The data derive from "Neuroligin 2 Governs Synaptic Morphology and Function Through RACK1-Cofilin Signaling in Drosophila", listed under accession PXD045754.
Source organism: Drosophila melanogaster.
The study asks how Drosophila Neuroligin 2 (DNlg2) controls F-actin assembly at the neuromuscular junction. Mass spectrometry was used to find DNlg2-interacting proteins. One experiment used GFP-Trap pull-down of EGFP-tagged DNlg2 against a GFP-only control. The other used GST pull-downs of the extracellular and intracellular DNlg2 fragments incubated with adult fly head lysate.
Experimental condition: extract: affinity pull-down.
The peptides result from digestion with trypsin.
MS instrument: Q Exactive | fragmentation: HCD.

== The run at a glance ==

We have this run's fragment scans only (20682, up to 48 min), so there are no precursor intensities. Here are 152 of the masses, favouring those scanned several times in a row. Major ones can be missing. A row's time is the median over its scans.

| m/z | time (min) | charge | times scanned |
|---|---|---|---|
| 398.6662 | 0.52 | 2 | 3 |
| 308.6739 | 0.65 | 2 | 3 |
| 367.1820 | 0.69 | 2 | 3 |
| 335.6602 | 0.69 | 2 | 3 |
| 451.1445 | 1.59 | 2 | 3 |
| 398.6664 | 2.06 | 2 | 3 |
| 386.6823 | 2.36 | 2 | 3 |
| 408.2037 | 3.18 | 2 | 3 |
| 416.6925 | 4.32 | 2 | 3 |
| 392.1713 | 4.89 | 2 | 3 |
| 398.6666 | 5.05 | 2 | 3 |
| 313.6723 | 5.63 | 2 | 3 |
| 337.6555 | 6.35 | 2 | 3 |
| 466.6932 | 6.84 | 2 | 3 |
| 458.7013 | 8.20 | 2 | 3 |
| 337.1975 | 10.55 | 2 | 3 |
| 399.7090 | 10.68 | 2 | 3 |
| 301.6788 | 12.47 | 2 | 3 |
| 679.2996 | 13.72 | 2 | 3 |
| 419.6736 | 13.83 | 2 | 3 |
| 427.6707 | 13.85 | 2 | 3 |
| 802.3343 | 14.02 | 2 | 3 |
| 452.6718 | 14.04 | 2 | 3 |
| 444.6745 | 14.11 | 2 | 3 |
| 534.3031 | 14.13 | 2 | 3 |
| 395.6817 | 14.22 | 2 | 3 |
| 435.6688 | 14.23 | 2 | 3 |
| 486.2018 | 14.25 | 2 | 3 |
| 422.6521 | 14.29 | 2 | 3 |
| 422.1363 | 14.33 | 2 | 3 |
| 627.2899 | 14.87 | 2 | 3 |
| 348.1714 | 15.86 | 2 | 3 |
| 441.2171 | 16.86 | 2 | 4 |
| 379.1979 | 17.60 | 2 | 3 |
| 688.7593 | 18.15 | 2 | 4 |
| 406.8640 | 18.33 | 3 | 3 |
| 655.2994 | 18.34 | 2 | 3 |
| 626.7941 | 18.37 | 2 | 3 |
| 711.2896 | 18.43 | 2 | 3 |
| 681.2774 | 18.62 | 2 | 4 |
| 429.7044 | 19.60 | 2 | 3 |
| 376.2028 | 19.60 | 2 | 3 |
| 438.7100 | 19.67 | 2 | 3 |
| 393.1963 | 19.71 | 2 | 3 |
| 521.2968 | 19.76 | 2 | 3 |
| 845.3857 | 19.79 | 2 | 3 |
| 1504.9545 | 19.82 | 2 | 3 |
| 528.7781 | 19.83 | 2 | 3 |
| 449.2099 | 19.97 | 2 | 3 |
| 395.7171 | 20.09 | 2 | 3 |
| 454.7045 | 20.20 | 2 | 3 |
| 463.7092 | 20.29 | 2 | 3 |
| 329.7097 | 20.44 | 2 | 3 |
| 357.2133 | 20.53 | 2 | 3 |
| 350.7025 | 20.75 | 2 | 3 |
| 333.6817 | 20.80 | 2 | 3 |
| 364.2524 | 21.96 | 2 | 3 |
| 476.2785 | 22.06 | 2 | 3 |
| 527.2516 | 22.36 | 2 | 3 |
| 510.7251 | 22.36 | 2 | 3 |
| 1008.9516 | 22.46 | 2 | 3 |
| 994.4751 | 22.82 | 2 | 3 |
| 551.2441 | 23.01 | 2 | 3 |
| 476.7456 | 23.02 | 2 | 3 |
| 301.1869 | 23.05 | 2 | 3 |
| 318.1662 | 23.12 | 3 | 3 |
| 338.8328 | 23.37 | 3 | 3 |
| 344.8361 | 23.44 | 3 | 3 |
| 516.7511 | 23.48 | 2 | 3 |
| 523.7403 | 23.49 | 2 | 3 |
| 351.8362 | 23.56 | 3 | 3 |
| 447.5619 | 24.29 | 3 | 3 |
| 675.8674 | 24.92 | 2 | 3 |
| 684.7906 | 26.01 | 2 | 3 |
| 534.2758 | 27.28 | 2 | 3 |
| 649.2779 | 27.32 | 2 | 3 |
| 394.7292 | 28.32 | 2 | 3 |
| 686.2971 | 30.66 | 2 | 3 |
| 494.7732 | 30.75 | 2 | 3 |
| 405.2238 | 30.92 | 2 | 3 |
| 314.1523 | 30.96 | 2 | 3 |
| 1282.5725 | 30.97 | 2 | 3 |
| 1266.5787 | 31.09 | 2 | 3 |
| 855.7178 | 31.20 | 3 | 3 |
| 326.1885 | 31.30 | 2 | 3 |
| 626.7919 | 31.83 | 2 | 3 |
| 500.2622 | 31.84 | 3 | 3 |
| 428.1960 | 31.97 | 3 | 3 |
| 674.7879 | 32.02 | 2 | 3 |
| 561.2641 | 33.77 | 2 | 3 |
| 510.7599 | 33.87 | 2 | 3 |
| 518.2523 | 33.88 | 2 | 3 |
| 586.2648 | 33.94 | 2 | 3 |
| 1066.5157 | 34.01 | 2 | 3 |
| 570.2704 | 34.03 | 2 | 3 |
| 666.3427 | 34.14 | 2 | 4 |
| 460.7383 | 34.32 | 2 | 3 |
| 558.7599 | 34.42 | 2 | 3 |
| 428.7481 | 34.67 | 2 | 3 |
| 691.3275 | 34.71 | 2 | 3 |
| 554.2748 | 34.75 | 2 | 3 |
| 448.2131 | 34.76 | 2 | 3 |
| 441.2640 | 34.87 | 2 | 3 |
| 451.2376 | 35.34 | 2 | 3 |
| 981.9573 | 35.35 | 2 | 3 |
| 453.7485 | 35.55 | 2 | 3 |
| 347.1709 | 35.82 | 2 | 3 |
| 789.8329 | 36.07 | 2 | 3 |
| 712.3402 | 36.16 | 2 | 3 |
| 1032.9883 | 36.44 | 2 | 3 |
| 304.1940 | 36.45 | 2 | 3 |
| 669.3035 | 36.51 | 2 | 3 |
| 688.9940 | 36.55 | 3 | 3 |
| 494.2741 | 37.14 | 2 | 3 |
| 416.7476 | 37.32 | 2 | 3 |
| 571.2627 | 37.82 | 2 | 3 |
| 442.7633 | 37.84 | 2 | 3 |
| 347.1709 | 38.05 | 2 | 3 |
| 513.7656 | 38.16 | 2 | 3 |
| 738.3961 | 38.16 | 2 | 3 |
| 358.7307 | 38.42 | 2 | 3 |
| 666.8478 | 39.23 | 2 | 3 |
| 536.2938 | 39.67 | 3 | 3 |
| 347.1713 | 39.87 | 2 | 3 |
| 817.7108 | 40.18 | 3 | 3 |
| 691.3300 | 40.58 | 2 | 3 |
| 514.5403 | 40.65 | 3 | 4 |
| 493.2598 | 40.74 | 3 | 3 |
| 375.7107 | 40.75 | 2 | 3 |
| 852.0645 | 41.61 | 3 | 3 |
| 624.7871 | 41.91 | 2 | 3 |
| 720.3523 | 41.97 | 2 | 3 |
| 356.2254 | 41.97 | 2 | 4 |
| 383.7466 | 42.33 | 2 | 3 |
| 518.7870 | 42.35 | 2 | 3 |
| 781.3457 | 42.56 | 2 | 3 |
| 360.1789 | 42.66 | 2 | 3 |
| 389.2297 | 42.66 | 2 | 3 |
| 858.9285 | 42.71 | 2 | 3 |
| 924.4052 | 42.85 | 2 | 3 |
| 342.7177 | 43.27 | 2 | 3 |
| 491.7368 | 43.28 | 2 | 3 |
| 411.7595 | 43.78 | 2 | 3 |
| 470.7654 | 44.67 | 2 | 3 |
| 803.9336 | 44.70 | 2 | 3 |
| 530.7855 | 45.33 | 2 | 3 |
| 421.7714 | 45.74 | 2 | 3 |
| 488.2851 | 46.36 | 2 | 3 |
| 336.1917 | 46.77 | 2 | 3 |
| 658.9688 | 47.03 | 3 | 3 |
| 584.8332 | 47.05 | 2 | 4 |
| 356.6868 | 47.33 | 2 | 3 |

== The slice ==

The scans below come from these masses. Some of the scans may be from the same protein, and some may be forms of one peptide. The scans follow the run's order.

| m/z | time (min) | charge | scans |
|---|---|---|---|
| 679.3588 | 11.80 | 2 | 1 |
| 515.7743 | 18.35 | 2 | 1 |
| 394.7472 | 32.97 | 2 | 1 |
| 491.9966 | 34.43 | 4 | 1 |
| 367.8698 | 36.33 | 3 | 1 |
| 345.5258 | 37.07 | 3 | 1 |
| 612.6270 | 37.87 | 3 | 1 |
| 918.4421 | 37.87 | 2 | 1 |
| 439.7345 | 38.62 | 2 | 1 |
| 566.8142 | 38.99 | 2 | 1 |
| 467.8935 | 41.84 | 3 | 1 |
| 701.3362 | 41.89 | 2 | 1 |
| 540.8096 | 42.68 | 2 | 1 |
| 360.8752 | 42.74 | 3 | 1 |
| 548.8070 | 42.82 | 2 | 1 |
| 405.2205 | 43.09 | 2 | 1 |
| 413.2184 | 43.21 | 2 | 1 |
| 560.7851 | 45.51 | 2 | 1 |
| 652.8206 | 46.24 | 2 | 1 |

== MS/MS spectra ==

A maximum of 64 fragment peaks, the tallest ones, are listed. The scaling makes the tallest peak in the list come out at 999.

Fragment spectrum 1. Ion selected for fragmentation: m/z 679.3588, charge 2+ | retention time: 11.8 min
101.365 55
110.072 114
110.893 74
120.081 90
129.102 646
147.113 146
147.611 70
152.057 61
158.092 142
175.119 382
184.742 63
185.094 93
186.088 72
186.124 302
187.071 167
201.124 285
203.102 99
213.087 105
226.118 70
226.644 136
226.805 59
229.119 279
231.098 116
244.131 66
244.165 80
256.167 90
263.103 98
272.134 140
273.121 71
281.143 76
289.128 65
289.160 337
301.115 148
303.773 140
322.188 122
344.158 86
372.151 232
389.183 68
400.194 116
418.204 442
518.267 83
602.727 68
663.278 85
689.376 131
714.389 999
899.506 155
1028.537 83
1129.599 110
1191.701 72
Peaks accounted for: 175.119 = y1 +R, 518.267 = y4 +TNQ, 714.389 = y6 +PV, 899.506 = y8 +GK, 1028.537 = y9 +E, 1129.599 = y10 +T, 229.119 = b2 +VE, 158.092 = y1-NH3, 400.194 = y3-NH3, 201.124 = a2, 344.158 = int TNQ
What it could be:
1. VETEGKPVTNQR (prob. 98%)
Protein: Bleomycin hydrolase (Dmel\CG1440, X2JEJ0)

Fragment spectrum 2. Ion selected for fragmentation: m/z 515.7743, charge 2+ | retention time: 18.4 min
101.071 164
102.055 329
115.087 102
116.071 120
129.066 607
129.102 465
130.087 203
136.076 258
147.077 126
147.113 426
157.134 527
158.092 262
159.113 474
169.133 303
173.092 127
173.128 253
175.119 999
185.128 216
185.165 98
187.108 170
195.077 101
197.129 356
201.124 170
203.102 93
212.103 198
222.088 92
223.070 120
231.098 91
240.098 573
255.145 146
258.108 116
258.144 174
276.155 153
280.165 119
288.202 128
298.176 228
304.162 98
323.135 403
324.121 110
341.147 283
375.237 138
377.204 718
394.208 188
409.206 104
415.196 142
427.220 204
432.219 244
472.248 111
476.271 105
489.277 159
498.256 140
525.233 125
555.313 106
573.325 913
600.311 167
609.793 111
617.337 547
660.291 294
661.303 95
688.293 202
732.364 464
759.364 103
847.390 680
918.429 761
Peaks accounted for: 147.113 = y1 +K, 276.155 = y2 +E, 377.204 = y3 +T, 476.271 = y4 +V, 573.325 = y5 +P, 258.108 = b2 +EQ, 129.102 = y1-H2O, 130.087 = y1-NH3, 258.144 = y2-H2O, 555.313 = y5-H2O, 240.098 = b2-H2O, 341.147 = b3-H2O, 102.055 = a1, 280.165 = int TVP-H2O, 298.176 = int TVP, 427.220 = int PVTE, 101.071 = imm. Q
What it could be:
1. EQTVPVTEK (prob. 99%)
Protein: Phosphoenolpyruvate carboxykinase [GTP] (Pepck2, Q7JXB5)

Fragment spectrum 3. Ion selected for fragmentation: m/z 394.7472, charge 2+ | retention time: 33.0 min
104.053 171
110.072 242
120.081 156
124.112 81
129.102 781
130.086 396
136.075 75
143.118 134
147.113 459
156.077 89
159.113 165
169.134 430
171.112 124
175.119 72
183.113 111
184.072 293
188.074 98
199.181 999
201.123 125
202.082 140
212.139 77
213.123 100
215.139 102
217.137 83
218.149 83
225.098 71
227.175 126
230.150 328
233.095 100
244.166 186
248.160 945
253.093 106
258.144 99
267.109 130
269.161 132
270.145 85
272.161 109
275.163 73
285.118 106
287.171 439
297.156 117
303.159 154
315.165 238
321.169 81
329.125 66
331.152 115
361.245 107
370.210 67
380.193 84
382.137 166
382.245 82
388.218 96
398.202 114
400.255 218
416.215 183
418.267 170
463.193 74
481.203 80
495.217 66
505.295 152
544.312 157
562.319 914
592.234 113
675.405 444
Peaks accounted for: 147.113 = y1 +K, 248.160 = y2 +T, 361.245 = y3 +L, 418.267 = y4 +G, 505.295 = y5 +S, 562.319 = y6 +G, 675.405 = y7 +L, 227.175 = b2 +IL, 129.102 = y1-H2O, 130.086 = y1-NH3, 230.150 = y2-H2O, 400.255 = y4-H2O, 201.123 = y4-NH3^2, 544.312 = y6-H2O, 199.181 = a2, 143.118 = int LG-CO, 171.112 = int LG, 184.072 = int GSG-H2O, 202.082 = int GSG, 215.139 = int LT, 258.144 = int LGS, 272.161 = int GLT, 315.165 = int LGSG
What it could be:
1. ILGSGLTK (prob. 99%)
Protein: T-complex protein 1 subunit theta (CCT8, Q7K3J0)

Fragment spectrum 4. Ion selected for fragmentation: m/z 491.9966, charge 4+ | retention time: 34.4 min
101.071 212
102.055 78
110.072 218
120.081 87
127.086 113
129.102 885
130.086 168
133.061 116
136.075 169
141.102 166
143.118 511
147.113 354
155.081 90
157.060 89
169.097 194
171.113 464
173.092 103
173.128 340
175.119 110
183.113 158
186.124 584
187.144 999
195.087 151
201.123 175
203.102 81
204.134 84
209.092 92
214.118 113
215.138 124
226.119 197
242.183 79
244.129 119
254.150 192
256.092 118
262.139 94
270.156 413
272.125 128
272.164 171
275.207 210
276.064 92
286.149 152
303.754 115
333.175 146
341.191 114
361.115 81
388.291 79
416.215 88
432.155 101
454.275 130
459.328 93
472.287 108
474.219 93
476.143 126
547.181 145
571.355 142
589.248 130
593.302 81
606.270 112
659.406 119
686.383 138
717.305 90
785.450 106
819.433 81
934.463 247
Peaks accounted for: 147.113 = y1 +K, 275.207 = y2 +K, 388.291 = y3 +I, 459.328 = y4 +A, 659.406 = y6 +AE, 819.433 = y7 +C(+57.02), 934.463 = y8 +D, 244.129 = b2 +DK, 173.092 = b3^2 +T, 474.219 = b4 +E, 589.248 = b5 +D, 717.305 = b6 +Q, 129.102 = y1-H2O, 130.086 = y1-NH3, 226.119 = b2-H2O, 101.071 = imm. Q, 102.055 = imm. E
What it could be:
1. DKTEDQVTIDC(+57.02)AEAIKK selected as M+1 (prob. 99%)
Protein: Isocitrate dehydrogenase [NADP] (Idh, B7Z0E0)

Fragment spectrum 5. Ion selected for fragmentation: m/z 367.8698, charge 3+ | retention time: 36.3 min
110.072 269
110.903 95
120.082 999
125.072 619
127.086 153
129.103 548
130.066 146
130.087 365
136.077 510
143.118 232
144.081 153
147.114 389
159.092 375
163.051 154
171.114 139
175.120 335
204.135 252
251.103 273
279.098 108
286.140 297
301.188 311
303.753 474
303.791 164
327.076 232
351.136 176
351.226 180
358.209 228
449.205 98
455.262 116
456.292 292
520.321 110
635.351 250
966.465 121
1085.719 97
Peaks accounted for: 147.114 = y1 +K, 204.135 = y2 +G, 301.188 = y3 +P, 358.209 = y4 +G, 455.262 = y5 +P, 171.114 = b2 +AV, 286.140 = b3 +D, 449.205 = b4 +Y, 129.103 = y1-H2O, 130.087 = y1-NH3, 143.118 = a2, 136.077 = imm. Y
What it could be:
1. AVDYVVPGPGK (prob. 99%)
Protein: Isocitrate dehydrogenase [NADP] (Idh, B7Z0E0)

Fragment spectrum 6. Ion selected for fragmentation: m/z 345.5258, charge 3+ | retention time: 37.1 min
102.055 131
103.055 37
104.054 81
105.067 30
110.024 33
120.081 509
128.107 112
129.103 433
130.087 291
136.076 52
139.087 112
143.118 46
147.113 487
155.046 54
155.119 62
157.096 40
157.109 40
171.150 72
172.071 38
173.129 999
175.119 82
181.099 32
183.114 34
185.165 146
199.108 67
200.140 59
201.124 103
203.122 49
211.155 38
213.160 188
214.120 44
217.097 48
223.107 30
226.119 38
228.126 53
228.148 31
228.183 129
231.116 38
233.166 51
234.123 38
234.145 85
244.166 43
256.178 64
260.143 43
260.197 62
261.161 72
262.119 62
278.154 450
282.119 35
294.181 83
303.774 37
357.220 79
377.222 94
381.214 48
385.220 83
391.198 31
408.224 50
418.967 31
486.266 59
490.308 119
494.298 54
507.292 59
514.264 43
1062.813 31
Peaks accounted for: 147.113 = y1 +K, 260.197 = y2 +L, 261.161 = y4^2 +FN, 256.178 = b2 +RV, 385.220 = b3 +E, 514.264 = b4 +E, 129.103 = y1-H2O, 130.087 = y1-NH3, 120.081 = b2-NH3^2, 228.183 = a2, 486.266 = a4, 102.055 = imm. E
What it could be:
1. RVEEFNLK (prob. 95%)
Protein: Isocitrate dehydrogenase [NADP] (Idh, B7Z0E0)

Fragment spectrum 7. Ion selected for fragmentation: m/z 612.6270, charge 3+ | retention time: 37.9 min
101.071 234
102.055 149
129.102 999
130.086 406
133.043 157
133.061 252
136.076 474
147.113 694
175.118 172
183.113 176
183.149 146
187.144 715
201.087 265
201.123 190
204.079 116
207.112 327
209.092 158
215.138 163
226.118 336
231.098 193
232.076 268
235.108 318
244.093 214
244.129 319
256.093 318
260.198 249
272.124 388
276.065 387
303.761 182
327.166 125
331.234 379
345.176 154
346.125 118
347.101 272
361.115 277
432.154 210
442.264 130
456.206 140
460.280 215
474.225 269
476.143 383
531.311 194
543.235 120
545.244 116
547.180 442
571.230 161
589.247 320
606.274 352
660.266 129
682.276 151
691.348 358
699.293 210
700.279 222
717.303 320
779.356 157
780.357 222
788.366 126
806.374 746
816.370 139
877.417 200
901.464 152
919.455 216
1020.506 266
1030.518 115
Peaks accounted for: 147.113 = y1 +K, 260.198 = y2 +I, 331.234 = y3 +A, 460.280 = y4 +E, 531.311 = y5 +A, 691.348 = y6 +C(+57.02), 806.374 = y7 +D, 919.455 = y8 +I, 1020.506 = y9 +T, 244.129 = b2 +DK, 345.176 = b3 +T, 474.225 = b4 +E, 589.247 = b5 +D, 717.303 = b6 +Q, 816.370 = b7 +V, 1030.518 = b9 +TI, 129.102 = y1-H2O, 130.086 = y1-NH3, 442.264 = y4-H2O, 788.366 = y7-H2O, 226.118 = b2-H2O, 327.166 = b3-H2O, 456.206 = b4-H2O, 571.230 = b5-H2O, 699.293 = b6-H2O, 700.279 = b6-NH3, 272.124 = int AEA, 346.125 = int TED, 347.101 = int DC(+57.02)A, 361.115 = int C(+57.02)AE, 432.154 = int C(+57.02)AEA, 476.143 = int DC(+57.02)AE, 101.071 = imm. Q, 102.055 = imm. E, 133.043 = imm. C(cam)
What it could be:
1. DKTEDQVTIDC(+57.02)AEAIK (prob. 99%)
Protein: Isocitrate dehydrogenase [NADP] (Idh, B7Z0E0)

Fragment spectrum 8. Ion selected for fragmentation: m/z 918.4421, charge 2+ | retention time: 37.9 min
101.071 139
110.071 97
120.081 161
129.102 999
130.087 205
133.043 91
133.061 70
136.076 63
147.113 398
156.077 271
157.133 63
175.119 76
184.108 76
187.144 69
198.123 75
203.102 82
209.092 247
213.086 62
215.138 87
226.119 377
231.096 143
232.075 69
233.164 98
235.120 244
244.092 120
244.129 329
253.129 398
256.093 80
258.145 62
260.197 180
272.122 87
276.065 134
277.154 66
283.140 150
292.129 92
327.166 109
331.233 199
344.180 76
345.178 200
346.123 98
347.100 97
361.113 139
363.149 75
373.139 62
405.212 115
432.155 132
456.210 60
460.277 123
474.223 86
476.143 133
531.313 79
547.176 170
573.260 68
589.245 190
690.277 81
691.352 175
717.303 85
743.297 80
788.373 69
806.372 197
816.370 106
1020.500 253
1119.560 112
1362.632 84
Same neutral mass as scan 7, in a different charge state and at about the same time. Recurring here: scan 7's y1, y2, y3, y4, y5, y6, y7 and y9.
Peaks accounted for: 147.113 = y1 +K, 260.197 = y2 +I, 331.233 = y3 +A, 460.277 = y4 +E, 531.313 = y5 +A, 691.352 = y6 +C(+57.02), 806.372 = y7 +D, 1020.500 = y9 +TI, 1119.560 = y10 +V, 244.129 = b2 +DK, 345.178 = b3 +T, 474.223 = b4 +E, 589.245 = b5 +D, 717.303 = b6 +Q, 816.370 = b7 +V, 129.102 = y1-H2O, 130.087 = y1-NH3, 226.119 = b2-H2O, 327.166 = b3-H2O, 456.210 = b4-H2O, 788.373 = a7, 272.122 = int AEA, 346.123 = int TED, 347.100 = int DC(+57.02)A, 432.155 = int C(+57.02)AEA, 476.143 = int DC(+57.02)AE, 101.071 = imm. Q, 133.043 = imm. C(cam)
What it could be:
1. DKTEDQVTIDC(+57.02)AEAIK (prob. 99%)
Protein: Isocitrate dehydrogenase [NADP] (Idh, B7Z0E0)

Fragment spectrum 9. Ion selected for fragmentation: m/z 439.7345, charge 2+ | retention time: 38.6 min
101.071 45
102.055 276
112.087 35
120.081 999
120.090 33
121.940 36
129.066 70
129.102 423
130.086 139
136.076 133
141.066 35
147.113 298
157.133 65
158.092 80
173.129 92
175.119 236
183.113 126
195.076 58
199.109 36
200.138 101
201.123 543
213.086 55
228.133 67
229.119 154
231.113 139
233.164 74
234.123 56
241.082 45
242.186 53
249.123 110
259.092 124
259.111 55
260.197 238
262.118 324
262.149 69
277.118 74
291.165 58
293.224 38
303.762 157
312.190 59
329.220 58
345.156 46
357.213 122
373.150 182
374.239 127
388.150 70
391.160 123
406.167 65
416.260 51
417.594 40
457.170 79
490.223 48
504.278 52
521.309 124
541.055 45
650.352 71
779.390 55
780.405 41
Compared with scan 6, the neutral mass is about 156.10 Da lighter. Recurring here: that scan's y1 and y2. Shifted by that mass: scan 6's b3 to 229.119 (b2 here).
Peaks accounted for: 147.113 = y1 +K, 260.197 = y2 +L, 374.239 = y3 +N, 521.309 = y4 +F, 650.352 = y5 +E, 779.390 = y6 +E, 229.119 = b2 +VE, 129.102 = y1-H2O, 130.086 = y1-NH3, 242.186 = y2-H2O, 357.213 = y3-NH3, 504.278 = y4-NH3, 201.123 = a2, 200.138 = int NL-CO, 228.133 = int NL, 234.123 = int FN-CO, 241.082 = int EE-H2O, 249.123 = int EF-CO, 259.092 = int EE, 262.118 = int FN, 277.118 = int EF, 373.150 = int EFN-H2O, 391.160 = int EFN, 102.055 = imm. E, 120.081 = imm. F
What it could be:
1. VEEFNLK (prob. 99%)
Protein: Isocitrate dehydrogenase [NADP] (Idh, B7Z0E0)

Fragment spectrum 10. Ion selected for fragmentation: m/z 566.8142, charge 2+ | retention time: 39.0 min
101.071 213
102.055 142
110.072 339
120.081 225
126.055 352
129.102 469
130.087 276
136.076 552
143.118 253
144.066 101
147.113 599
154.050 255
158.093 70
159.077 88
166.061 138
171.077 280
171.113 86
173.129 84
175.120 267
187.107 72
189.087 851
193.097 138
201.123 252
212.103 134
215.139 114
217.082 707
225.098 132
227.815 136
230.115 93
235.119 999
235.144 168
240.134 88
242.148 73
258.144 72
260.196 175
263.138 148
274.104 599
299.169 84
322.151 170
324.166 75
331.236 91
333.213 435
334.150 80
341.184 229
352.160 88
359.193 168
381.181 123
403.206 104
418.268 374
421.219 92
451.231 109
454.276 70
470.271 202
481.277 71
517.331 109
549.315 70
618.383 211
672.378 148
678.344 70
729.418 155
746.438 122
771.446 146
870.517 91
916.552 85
Peaks accounted for: 147.113 = y1 +K, 260.196 = y2 +L, 331.236 = y3 +A, 418.268 = y4 +S, 517.331 = y5 +V, 618.383 = y6 +T, 746.438 = y7 +Q, 916.552 = y9 +GL, 217.082 = b2 +SE, 274.104 = b3 +G, 129.102 = y1-H2O, 130.087 = y1-NH3, 729.418 = y7-NH3, 189.087 = a2, 240.134 = int VSA-H2O, 258.144 = int VSA, 299.169 = int GLQ, 359.193 = int TVSA, 101.071 = imm. Q, 102.055 = imm. E
What it could be:
1. SEGLQTVSALK (prob. 99%)
Protein: Cullin-2 (Cul2, Q9V9R2)

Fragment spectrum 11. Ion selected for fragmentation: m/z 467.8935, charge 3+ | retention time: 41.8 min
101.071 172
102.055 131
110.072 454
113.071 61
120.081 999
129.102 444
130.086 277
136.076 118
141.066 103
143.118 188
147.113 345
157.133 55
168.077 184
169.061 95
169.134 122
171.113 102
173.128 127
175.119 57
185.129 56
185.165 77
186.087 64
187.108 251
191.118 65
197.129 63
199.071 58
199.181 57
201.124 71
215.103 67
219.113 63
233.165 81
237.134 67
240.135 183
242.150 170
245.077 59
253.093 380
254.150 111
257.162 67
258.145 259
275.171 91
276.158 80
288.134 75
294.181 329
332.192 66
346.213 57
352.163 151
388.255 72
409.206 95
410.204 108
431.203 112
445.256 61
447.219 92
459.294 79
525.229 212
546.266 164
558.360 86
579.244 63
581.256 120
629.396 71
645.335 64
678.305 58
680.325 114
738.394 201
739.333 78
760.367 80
Peaks accounted for: 147.113 = y1 +K, 294.181 = y2 +F, 409.206 = y3 +D, 546.266 = y4 +H, 645.335 = y5 +V, 760.367 = y6 +D, 186.087 = b2 +QG, 129.102 = y1-H2O, 130.086 = y1-NH3, 168.077 = b2-H2O, 169.061 = b2-NH3, 410.204 = b4-H2O, 525.229 = b5-H2O, 101.071 = a1, 143.118 = int GI-CO, 171.113 = int GI, 187.108 = int DV-CO, 215.103 = int DV, 237.134 = int VH, 245.077 = int ED, 253.093 = int HD, 352.163 = int DVH, 102.055 = imm. E, 110.072 = imm. H, 120.081 = imm. F
What it could be:
1. QGIEDVDVHDFK (prob. 99%)
Protein: Bleomycin hydrolase (Dmel\CG1440, X2JEJ0)

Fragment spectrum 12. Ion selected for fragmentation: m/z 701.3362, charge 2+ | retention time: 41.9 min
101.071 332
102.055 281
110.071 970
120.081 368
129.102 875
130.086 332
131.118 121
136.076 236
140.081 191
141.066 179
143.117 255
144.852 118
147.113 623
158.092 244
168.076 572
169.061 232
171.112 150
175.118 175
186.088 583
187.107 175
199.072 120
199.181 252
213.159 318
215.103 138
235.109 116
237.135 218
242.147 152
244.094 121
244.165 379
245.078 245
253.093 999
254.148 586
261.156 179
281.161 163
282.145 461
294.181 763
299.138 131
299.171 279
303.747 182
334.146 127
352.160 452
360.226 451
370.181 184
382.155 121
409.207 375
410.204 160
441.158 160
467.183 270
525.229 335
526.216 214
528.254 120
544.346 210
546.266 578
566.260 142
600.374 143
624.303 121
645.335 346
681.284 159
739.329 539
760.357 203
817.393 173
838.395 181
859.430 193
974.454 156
The same neutral mass as scan 11, in a different charge state and at about the same time. Recurring here: that scan's b2, y1, y2, y3, y4, y5 and y6.
Peaks accounted for: 147.113 = y1 +K, 294.181 = y2 +F, 409.207 = y3 +D, 546.266 = y4 +H, 645.335 = y5 +V, 760.357 = y6 +D, 859.430 = y7 +V, 974.454 = y8 +D, 186.088 = b2 +QG, 299.171 = b3 +I, 129.102 = y1-H2O, 130.086 = y1-NH3, 528.254 = y4-H2O, 168.076 = b2-H2O, 169.061 = b2-NH3, 281.161 = b3-H2O, 282.145 = b3-NH3, 410.204 = b4-H2O, 525.229 = b5-H2O, 526.216 = b5-NH3, 624.303 = b6-H2O, 739.329 = b7-H2O, 838.395 = b8-H2O, 101.071 = a1, 158.092 = a2, 143.117 = int GI-CO, 171.112 = int GI, 187.107 = int DV-CO, 215.103 = int DV, 237.135 = int VH, 245.078 = int ED, 253.093 = int HD, 352.160 = int DVH, 102.055 = imm. E, 110.071 = imm. H, 120.081 = imm. F
What it could be:
1. QGIEDVDVHDFK (prob. 99%)
Protein: Bleomycin hydrolase (Dmel\CG1440, X2JEJ0)

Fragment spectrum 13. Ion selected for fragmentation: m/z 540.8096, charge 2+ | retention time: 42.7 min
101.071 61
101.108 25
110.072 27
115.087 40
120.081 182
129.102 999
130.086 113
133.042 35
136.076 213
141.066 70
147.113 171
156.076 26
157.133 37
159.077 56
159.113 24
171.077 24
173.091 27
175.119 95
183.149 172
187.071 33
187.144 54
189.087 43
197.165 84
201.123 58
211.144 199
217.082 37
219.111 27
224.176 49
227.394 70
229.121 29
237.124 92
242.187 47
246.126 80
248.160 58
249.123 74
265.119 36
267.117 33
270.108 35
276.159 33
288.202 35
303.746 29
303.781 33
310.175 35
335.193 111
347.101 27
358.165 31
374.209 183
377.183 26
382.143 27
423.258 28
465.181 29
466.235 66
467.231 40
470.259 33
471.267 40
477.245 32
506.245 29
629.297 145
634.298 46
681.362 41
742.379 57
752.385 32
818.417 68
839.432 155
Peaks accounted for: 147.113 = y1 +K, 248.160 = y2 +T, 335.193 = y3 +S, 466.235 = y4 +M, 629.297 = y5 +Y, 742.379 = y6 +L, 839.432 = y7 +P, 242.187 = b2 +KL, 129.102 = y1-H2O, 130.086 = y1-NH3, 224.176 = b2-H2O, 101.108 = a1, 374.209 = int PLY, 382.143 = int YMS, 136.076 = imm. Y
What it could be:
1. KLPLYMSTK (prob. 99%)
Protein: Isocitrate dehydrogenase [NADP] (Idh, B7Z0E0)

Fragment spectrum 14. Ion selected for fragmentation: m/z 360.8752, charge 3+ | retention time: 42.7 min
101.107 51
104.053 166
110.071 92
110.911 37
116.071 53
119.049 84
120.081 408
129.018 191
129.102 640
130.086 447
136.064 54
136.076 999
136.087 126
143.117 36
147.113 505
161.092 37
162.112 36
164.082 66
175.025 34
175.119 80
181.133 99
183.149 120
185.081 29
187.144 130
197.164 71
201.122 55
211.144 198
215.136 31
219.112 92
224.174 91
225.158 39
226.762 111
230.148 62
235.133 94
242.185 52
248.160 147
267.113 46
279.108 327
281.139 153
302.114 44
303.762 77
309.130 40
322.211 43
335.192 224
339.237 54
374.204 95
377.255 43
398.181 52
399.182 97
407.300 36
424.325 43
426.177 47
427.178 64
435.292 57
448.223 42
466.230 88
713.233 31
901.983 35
Same neutral mass as scan 13, in a different charge state and at about the same time. Shared peaks include scan 13's b2, y1, y2, y3 and y4.
Peaks accounted for: 147.113 = y1 +K, 248.160 = y2 +T, 335.192 = y3 +S, 466.230 = y4 +M, 242.185 = b2 +KL, 339.237 = b3 +P, 129.102 = y1-H2O, 130.086 = y1-NH3, 230.148 = y2-H2O, 116.071 = y2-NH3^2, 448.223 = y4-H2O, 224.174 = b2-H2O, 225.158 = b2-NH3, 322.211 = b3-NH3, 435.292 = b4-NH3, 101.107 = a1, 183.149 = int LP-CO, 211.144 = int LP, 374.204 = int PLY, 104.053 = imm. M, 136.076 = imm. Y
What it could be:
1. KLPLYMSTK (prob. 99%)
Protein: Isocitrate dehydrogenase [NADP] (Idh, B7Z0E0)

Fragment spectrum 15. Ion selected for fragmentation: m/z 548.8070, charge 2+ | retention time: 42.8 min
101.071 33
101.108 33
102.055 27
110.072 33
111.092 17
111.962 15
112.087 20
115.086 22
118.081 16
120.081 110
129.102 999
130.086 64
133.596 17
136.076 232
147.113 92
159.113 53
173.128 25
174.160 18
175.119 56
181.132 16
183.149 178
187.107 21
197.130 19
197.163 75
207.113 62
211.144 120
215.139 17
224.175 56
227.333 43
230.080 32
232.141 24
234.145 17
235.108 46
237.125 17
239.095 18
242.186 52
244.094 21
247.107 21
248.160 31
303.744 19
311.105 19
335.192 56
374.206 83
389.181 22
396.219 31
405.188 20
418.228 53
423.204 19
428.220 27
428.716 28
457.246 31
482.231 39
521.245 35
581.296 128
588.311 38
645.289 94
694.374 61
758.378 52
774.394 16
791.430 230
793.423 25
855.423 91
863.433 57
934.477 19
Against scan 13, the neutral mass is about 15.99 Da heavier. Recurring here: that scan's b2, y1, y2 and y3. Moved by the same mass: scan 13's y4 to 482.231, y5 to 645.289, y6 to 758.378, y7 to 855.423.
Peaks accounted for: 147.113 = y1 +K, 248.160 = y2 +T, 335.192 = y3 +S, 482.231 = y4 +M(+15.99), 645.289 = y5 +Y, 758.378 = y6 +L, 855.423 = y7 +P, 428.220 = y7^2, 242.186 = b2 +KL, 129.102 = y1-H2O, 130.086 = y1-NH3, 418.228 = y4-CH4SO, 581.296 = y5-CH4SO, 694.374 = y6-CH4SO, 791.430 = y7-CH4SO, 396.219 = y7-CH4SO^2, 224.175 = b2-H2O, 101.108 = a1, 374.206 = int PLY, 521.245 = int PLYM(+15.99), 136.076 = imm. Y
What it could be:
1. KLPLYM(+15.99)STK (prob. 99%)
Protein: Isocitrate dehydrogenase [NADP] (Idh, B7Z0E0)

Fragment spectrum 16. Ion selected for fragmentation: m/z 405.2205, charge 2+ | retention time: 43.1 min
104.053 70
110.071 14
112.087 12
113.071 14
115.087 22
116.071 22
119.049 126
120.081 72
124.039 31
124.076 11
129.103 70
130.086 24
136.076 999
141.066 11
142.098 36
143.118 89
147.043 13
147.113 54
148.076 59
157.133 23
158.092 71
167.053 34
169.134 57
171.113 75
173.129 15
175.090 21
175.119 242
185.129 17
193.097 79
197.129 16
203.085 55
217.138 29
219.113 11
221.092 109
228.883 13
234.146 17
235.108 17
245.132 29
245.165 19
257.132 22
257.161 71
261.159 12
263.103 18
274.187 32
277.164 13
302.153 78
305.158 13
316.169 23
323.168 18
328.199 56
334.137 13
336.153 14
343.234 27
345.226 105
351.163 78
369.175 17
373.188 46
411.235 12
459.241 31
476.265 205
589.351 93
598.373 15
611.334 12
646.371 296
Peaks accounted for: 175.119 = y1 +R, 274.187 = y2 +V, 345.226 = y3 +A, 476.265 = y4 +M, 589.351 = y5 +L, 646.371 = y6 +G, 221.092 = b2 +YG, 158.092 = y1-NH3, 257.161 = y2-NH3, 328.199 = y3-NH3, 459.241 = y4-NH3, 316.169 = b3-H2O, 193.097 = a2, 143.118 = int GL-CO, 171.113 = int GL, 175.090 = int MA-CO, 203.085 = int MA, 217.138 = int LM-CO, 245.132 = int LM, 302.153 = int GLM, 373.188 = int GLMA, 104.053 = imm. M, 112.087 = imm. R-NH3, 136.076 = imm. Y
What it could be:
1. YGLMAVR (prob. 99%)
Protein: T-complex protein 1 subunit theta (CCT8, Q7K3J0)

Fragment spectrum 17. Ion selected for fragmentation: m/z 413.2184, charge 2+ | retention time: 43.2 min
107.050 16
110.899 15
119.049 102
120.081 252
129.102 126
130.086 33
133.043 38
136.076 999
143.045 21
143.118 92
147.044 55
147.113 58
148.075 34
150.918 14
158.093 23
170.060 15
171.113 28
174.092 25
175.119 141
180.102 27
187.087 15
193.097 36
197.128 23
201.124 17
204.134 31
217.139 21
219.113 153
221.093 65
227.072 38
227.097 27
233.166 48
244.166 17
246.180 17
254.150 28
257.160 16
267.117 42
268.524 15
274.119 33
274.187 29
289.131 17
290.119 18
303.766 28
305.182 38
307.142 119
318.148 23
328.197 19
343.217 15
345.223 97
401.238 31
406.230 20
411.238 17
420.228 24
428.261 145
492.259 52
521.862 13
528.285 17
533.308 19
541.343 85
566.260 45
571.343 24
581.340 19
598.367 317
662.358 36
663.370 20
Relative to scan 16, this peptide measures about 16.00 Da heavier. The peaks in common include scan 16's b2, y1, y2 and y3. Shifted by that mass: that scan's y4 to 492.259, y6 to 662.358.
Peaks accounted for: 175.119 = y1 +R, 274.187 = y2 +V, 345.223 = y3 +A, 492.259 = y4 +M(+15.99), 662.358 = y6 +GL, 221.093 = b2 +YG, 158.093 = y1-NH3, 257.160 = y2-NH3, 328.197 = y3-NH3, 428.261 = y4-CH4SO, 541.343 = y5-CH4SO, 598.367 = y6-CH4SO, 193.097 = a2, 318.148 = int GLM(+15.99), 136.076 = imm. Y
What it could be:
1. YGLM(+15.99)AVR (prob. 99%)
Protein: T-complex protein 1 subunit theta (CCT8, Q7K3J0)

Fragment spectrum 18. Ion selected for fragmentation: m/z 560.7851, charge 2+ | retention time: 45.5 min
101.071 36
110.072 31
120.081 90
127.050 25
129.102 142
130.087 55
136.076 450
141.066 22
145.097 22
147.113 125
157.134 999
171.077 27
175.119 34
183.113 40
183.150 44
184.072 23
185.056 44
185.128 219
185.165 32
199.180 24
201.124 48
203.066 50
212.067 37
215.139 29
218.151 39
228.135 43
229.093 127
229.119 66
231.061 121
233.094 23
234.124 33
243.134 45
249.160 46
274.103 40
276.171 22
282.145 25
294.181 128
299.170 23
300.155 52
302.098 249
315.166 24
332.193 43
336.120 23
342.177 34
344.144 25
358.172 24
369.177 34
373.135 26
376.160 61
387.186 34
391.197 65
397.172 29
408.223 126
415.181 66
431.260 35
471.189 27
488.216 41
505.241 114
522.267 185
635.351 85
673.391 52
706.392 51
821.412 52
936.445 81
Peaks accounted for: 147.113 = y1 +K, 294.181 = y2 +F, 408.223 = y3 +N, 522.267 = y4 +N, 635.351 = y5 +I, 706.392 = y6 +A, 821.412 = y7 +D, 936.445 = y8 +D, 185.128 = b2 +AL, 300.155 = b3 +D, 415.181 = b4 +D, 129.102 = y1-H2O, 130.087 = y1-NH3, 276.171 = y2-H2O, 391.197 = y3-NH3, 505.241 = y4-NH3, 282.145 = b3-H2O, 397.172 = b4-H2O, 157.134 = a2, 387.186 = a4, 201.124 = int LD-CO, 203.066 = int DD-CO, 228.135 = int IN, 229.093 = int NN, 229.119 = int LD, 231.061 = int DD, 299.170 = int AIN, 302.098 = int DDA, 342.177 = int INN, 344.144 = int LDD, 376.160 = int NNF, 120.081 = imm. F
What it could be:
1. ALDDAINNFK (prob. 99%)
Protein: T-complex protein 1 subunit theta (CCT8, Q7K3J0)

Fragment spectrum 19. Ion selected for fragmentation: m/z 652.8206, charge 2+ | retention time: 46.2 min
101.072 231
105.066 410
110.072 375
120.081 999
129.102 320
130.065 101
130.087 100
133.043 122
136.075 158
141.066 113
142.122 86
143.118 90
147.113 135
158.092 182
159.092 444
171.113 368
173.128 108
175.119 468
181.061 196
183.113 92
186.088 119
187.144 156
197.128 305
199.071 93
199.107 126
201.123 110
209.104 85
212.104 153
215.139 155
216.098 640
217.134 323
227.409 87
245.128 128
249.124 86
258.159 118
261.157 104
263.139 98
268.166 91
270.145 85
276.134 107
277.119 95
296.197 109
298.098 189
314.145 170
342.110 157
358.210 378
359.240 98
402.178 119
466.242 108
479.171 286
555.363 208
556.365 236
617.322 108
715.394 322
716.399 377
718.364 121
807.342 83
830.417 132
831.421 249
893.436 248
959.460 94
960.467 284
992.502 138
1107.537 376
Peaks accounted for: 175.119 = y1 +R, 359.240 = y3 +AL, 555.363 = y5 +PV, 715.394 = y6 +C(+57.02), 830.417 = y7 +D, 959.460 = y8 +E, 199.107 = b2 +TP, 158.092 = y1-NH3, 171.113 = a2, 268.166 = int PVA, 120.081 = imm. F, 133.043 = imm. C(cam)
What it could be:
1. TPFEDC(+57.02)PVALR (prob. 99%)
Protein: Glutathione S transferase T1 (GstT1, Q7K0B6)

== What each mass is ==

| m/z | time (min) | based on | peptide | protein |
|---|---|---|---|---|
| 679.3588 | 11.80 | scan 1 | VETEGKPVTNQR | Bleomycin hydrolase (X2JEJ0) |
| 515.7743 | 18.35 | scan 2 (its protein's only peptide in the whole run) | EQTVPVTEK | Pepck2 (rests on one peptide) |
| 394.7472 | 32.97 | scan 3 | ILGSGLTK | CCT8 |
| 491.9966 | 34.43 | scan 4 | DKTEDQVTIDC(+57.02)AEAIKK selected as M+1 | Idh |
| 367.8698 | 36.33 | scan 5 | AVDYVVPGPGK | Idh |
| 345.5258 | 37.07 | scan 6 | RVEEFNLK | Idh |
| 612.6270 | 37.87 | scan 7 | DKTEDQVTIDC(+57.02)AEAIK | Idh |
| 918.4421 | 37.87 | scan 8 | DKTEDQVTIDC(+57.02)AEAIK | Idh |
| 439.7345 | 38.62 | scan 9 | VEEFNLK | Idh |
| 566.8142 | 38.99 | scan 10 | SEGLQTVSALK | Cul2 |
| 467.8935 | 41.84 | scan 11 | QGIEDVDVHDFK | Bleomycin hydrolase (X2JEJ0) |
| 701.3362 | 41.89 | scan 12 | QGIEDVDVHDFK | Bleomycin hydrolase (X2JEJ0) |
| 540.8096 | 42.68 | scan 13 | KLPLYMSTK | Idh |
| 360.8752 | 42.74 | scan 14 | KLPLYMSTK | Idh |
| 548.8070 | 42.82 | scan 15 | KLPLYM(+15.99)STK | Idh |
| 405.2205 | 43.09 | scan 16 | YGLMAVR | CCT8 |
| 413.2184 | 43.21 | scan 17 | YGLM(+15.99)AVR | CCT8 |
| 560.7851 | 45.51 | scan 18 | ALDDAINNFK | CCT8 |
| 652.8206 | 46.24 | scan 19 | TPFEDC(+57.02)PVALR | GstT1 |

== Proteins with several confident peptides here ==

- Scans 1, 11 and 12: 2 peptides of Bleomycin hydrolase (Dmel\CG1440, X2JEJ0). These scans cover residues 154-165 and 433-444 of its 551 residues.
- Scans 3, 16, 17 and 18: 3 peptides of T-complex protein 1 subunit theta (CCT8, Q7K3J0). These scans cover residues 207-214, 308-314 and 391-400 of its 546 residues.
- Scans 4, 5, 6, 7, 8, 9, 13, 14 and 15: 6 peptides of Isocitrate dehydrogenase [NADP] (Idh, B7Z0E0). These scans cover residues 113-129, 145-152, 204-214 and 265-273 of its 479 residues.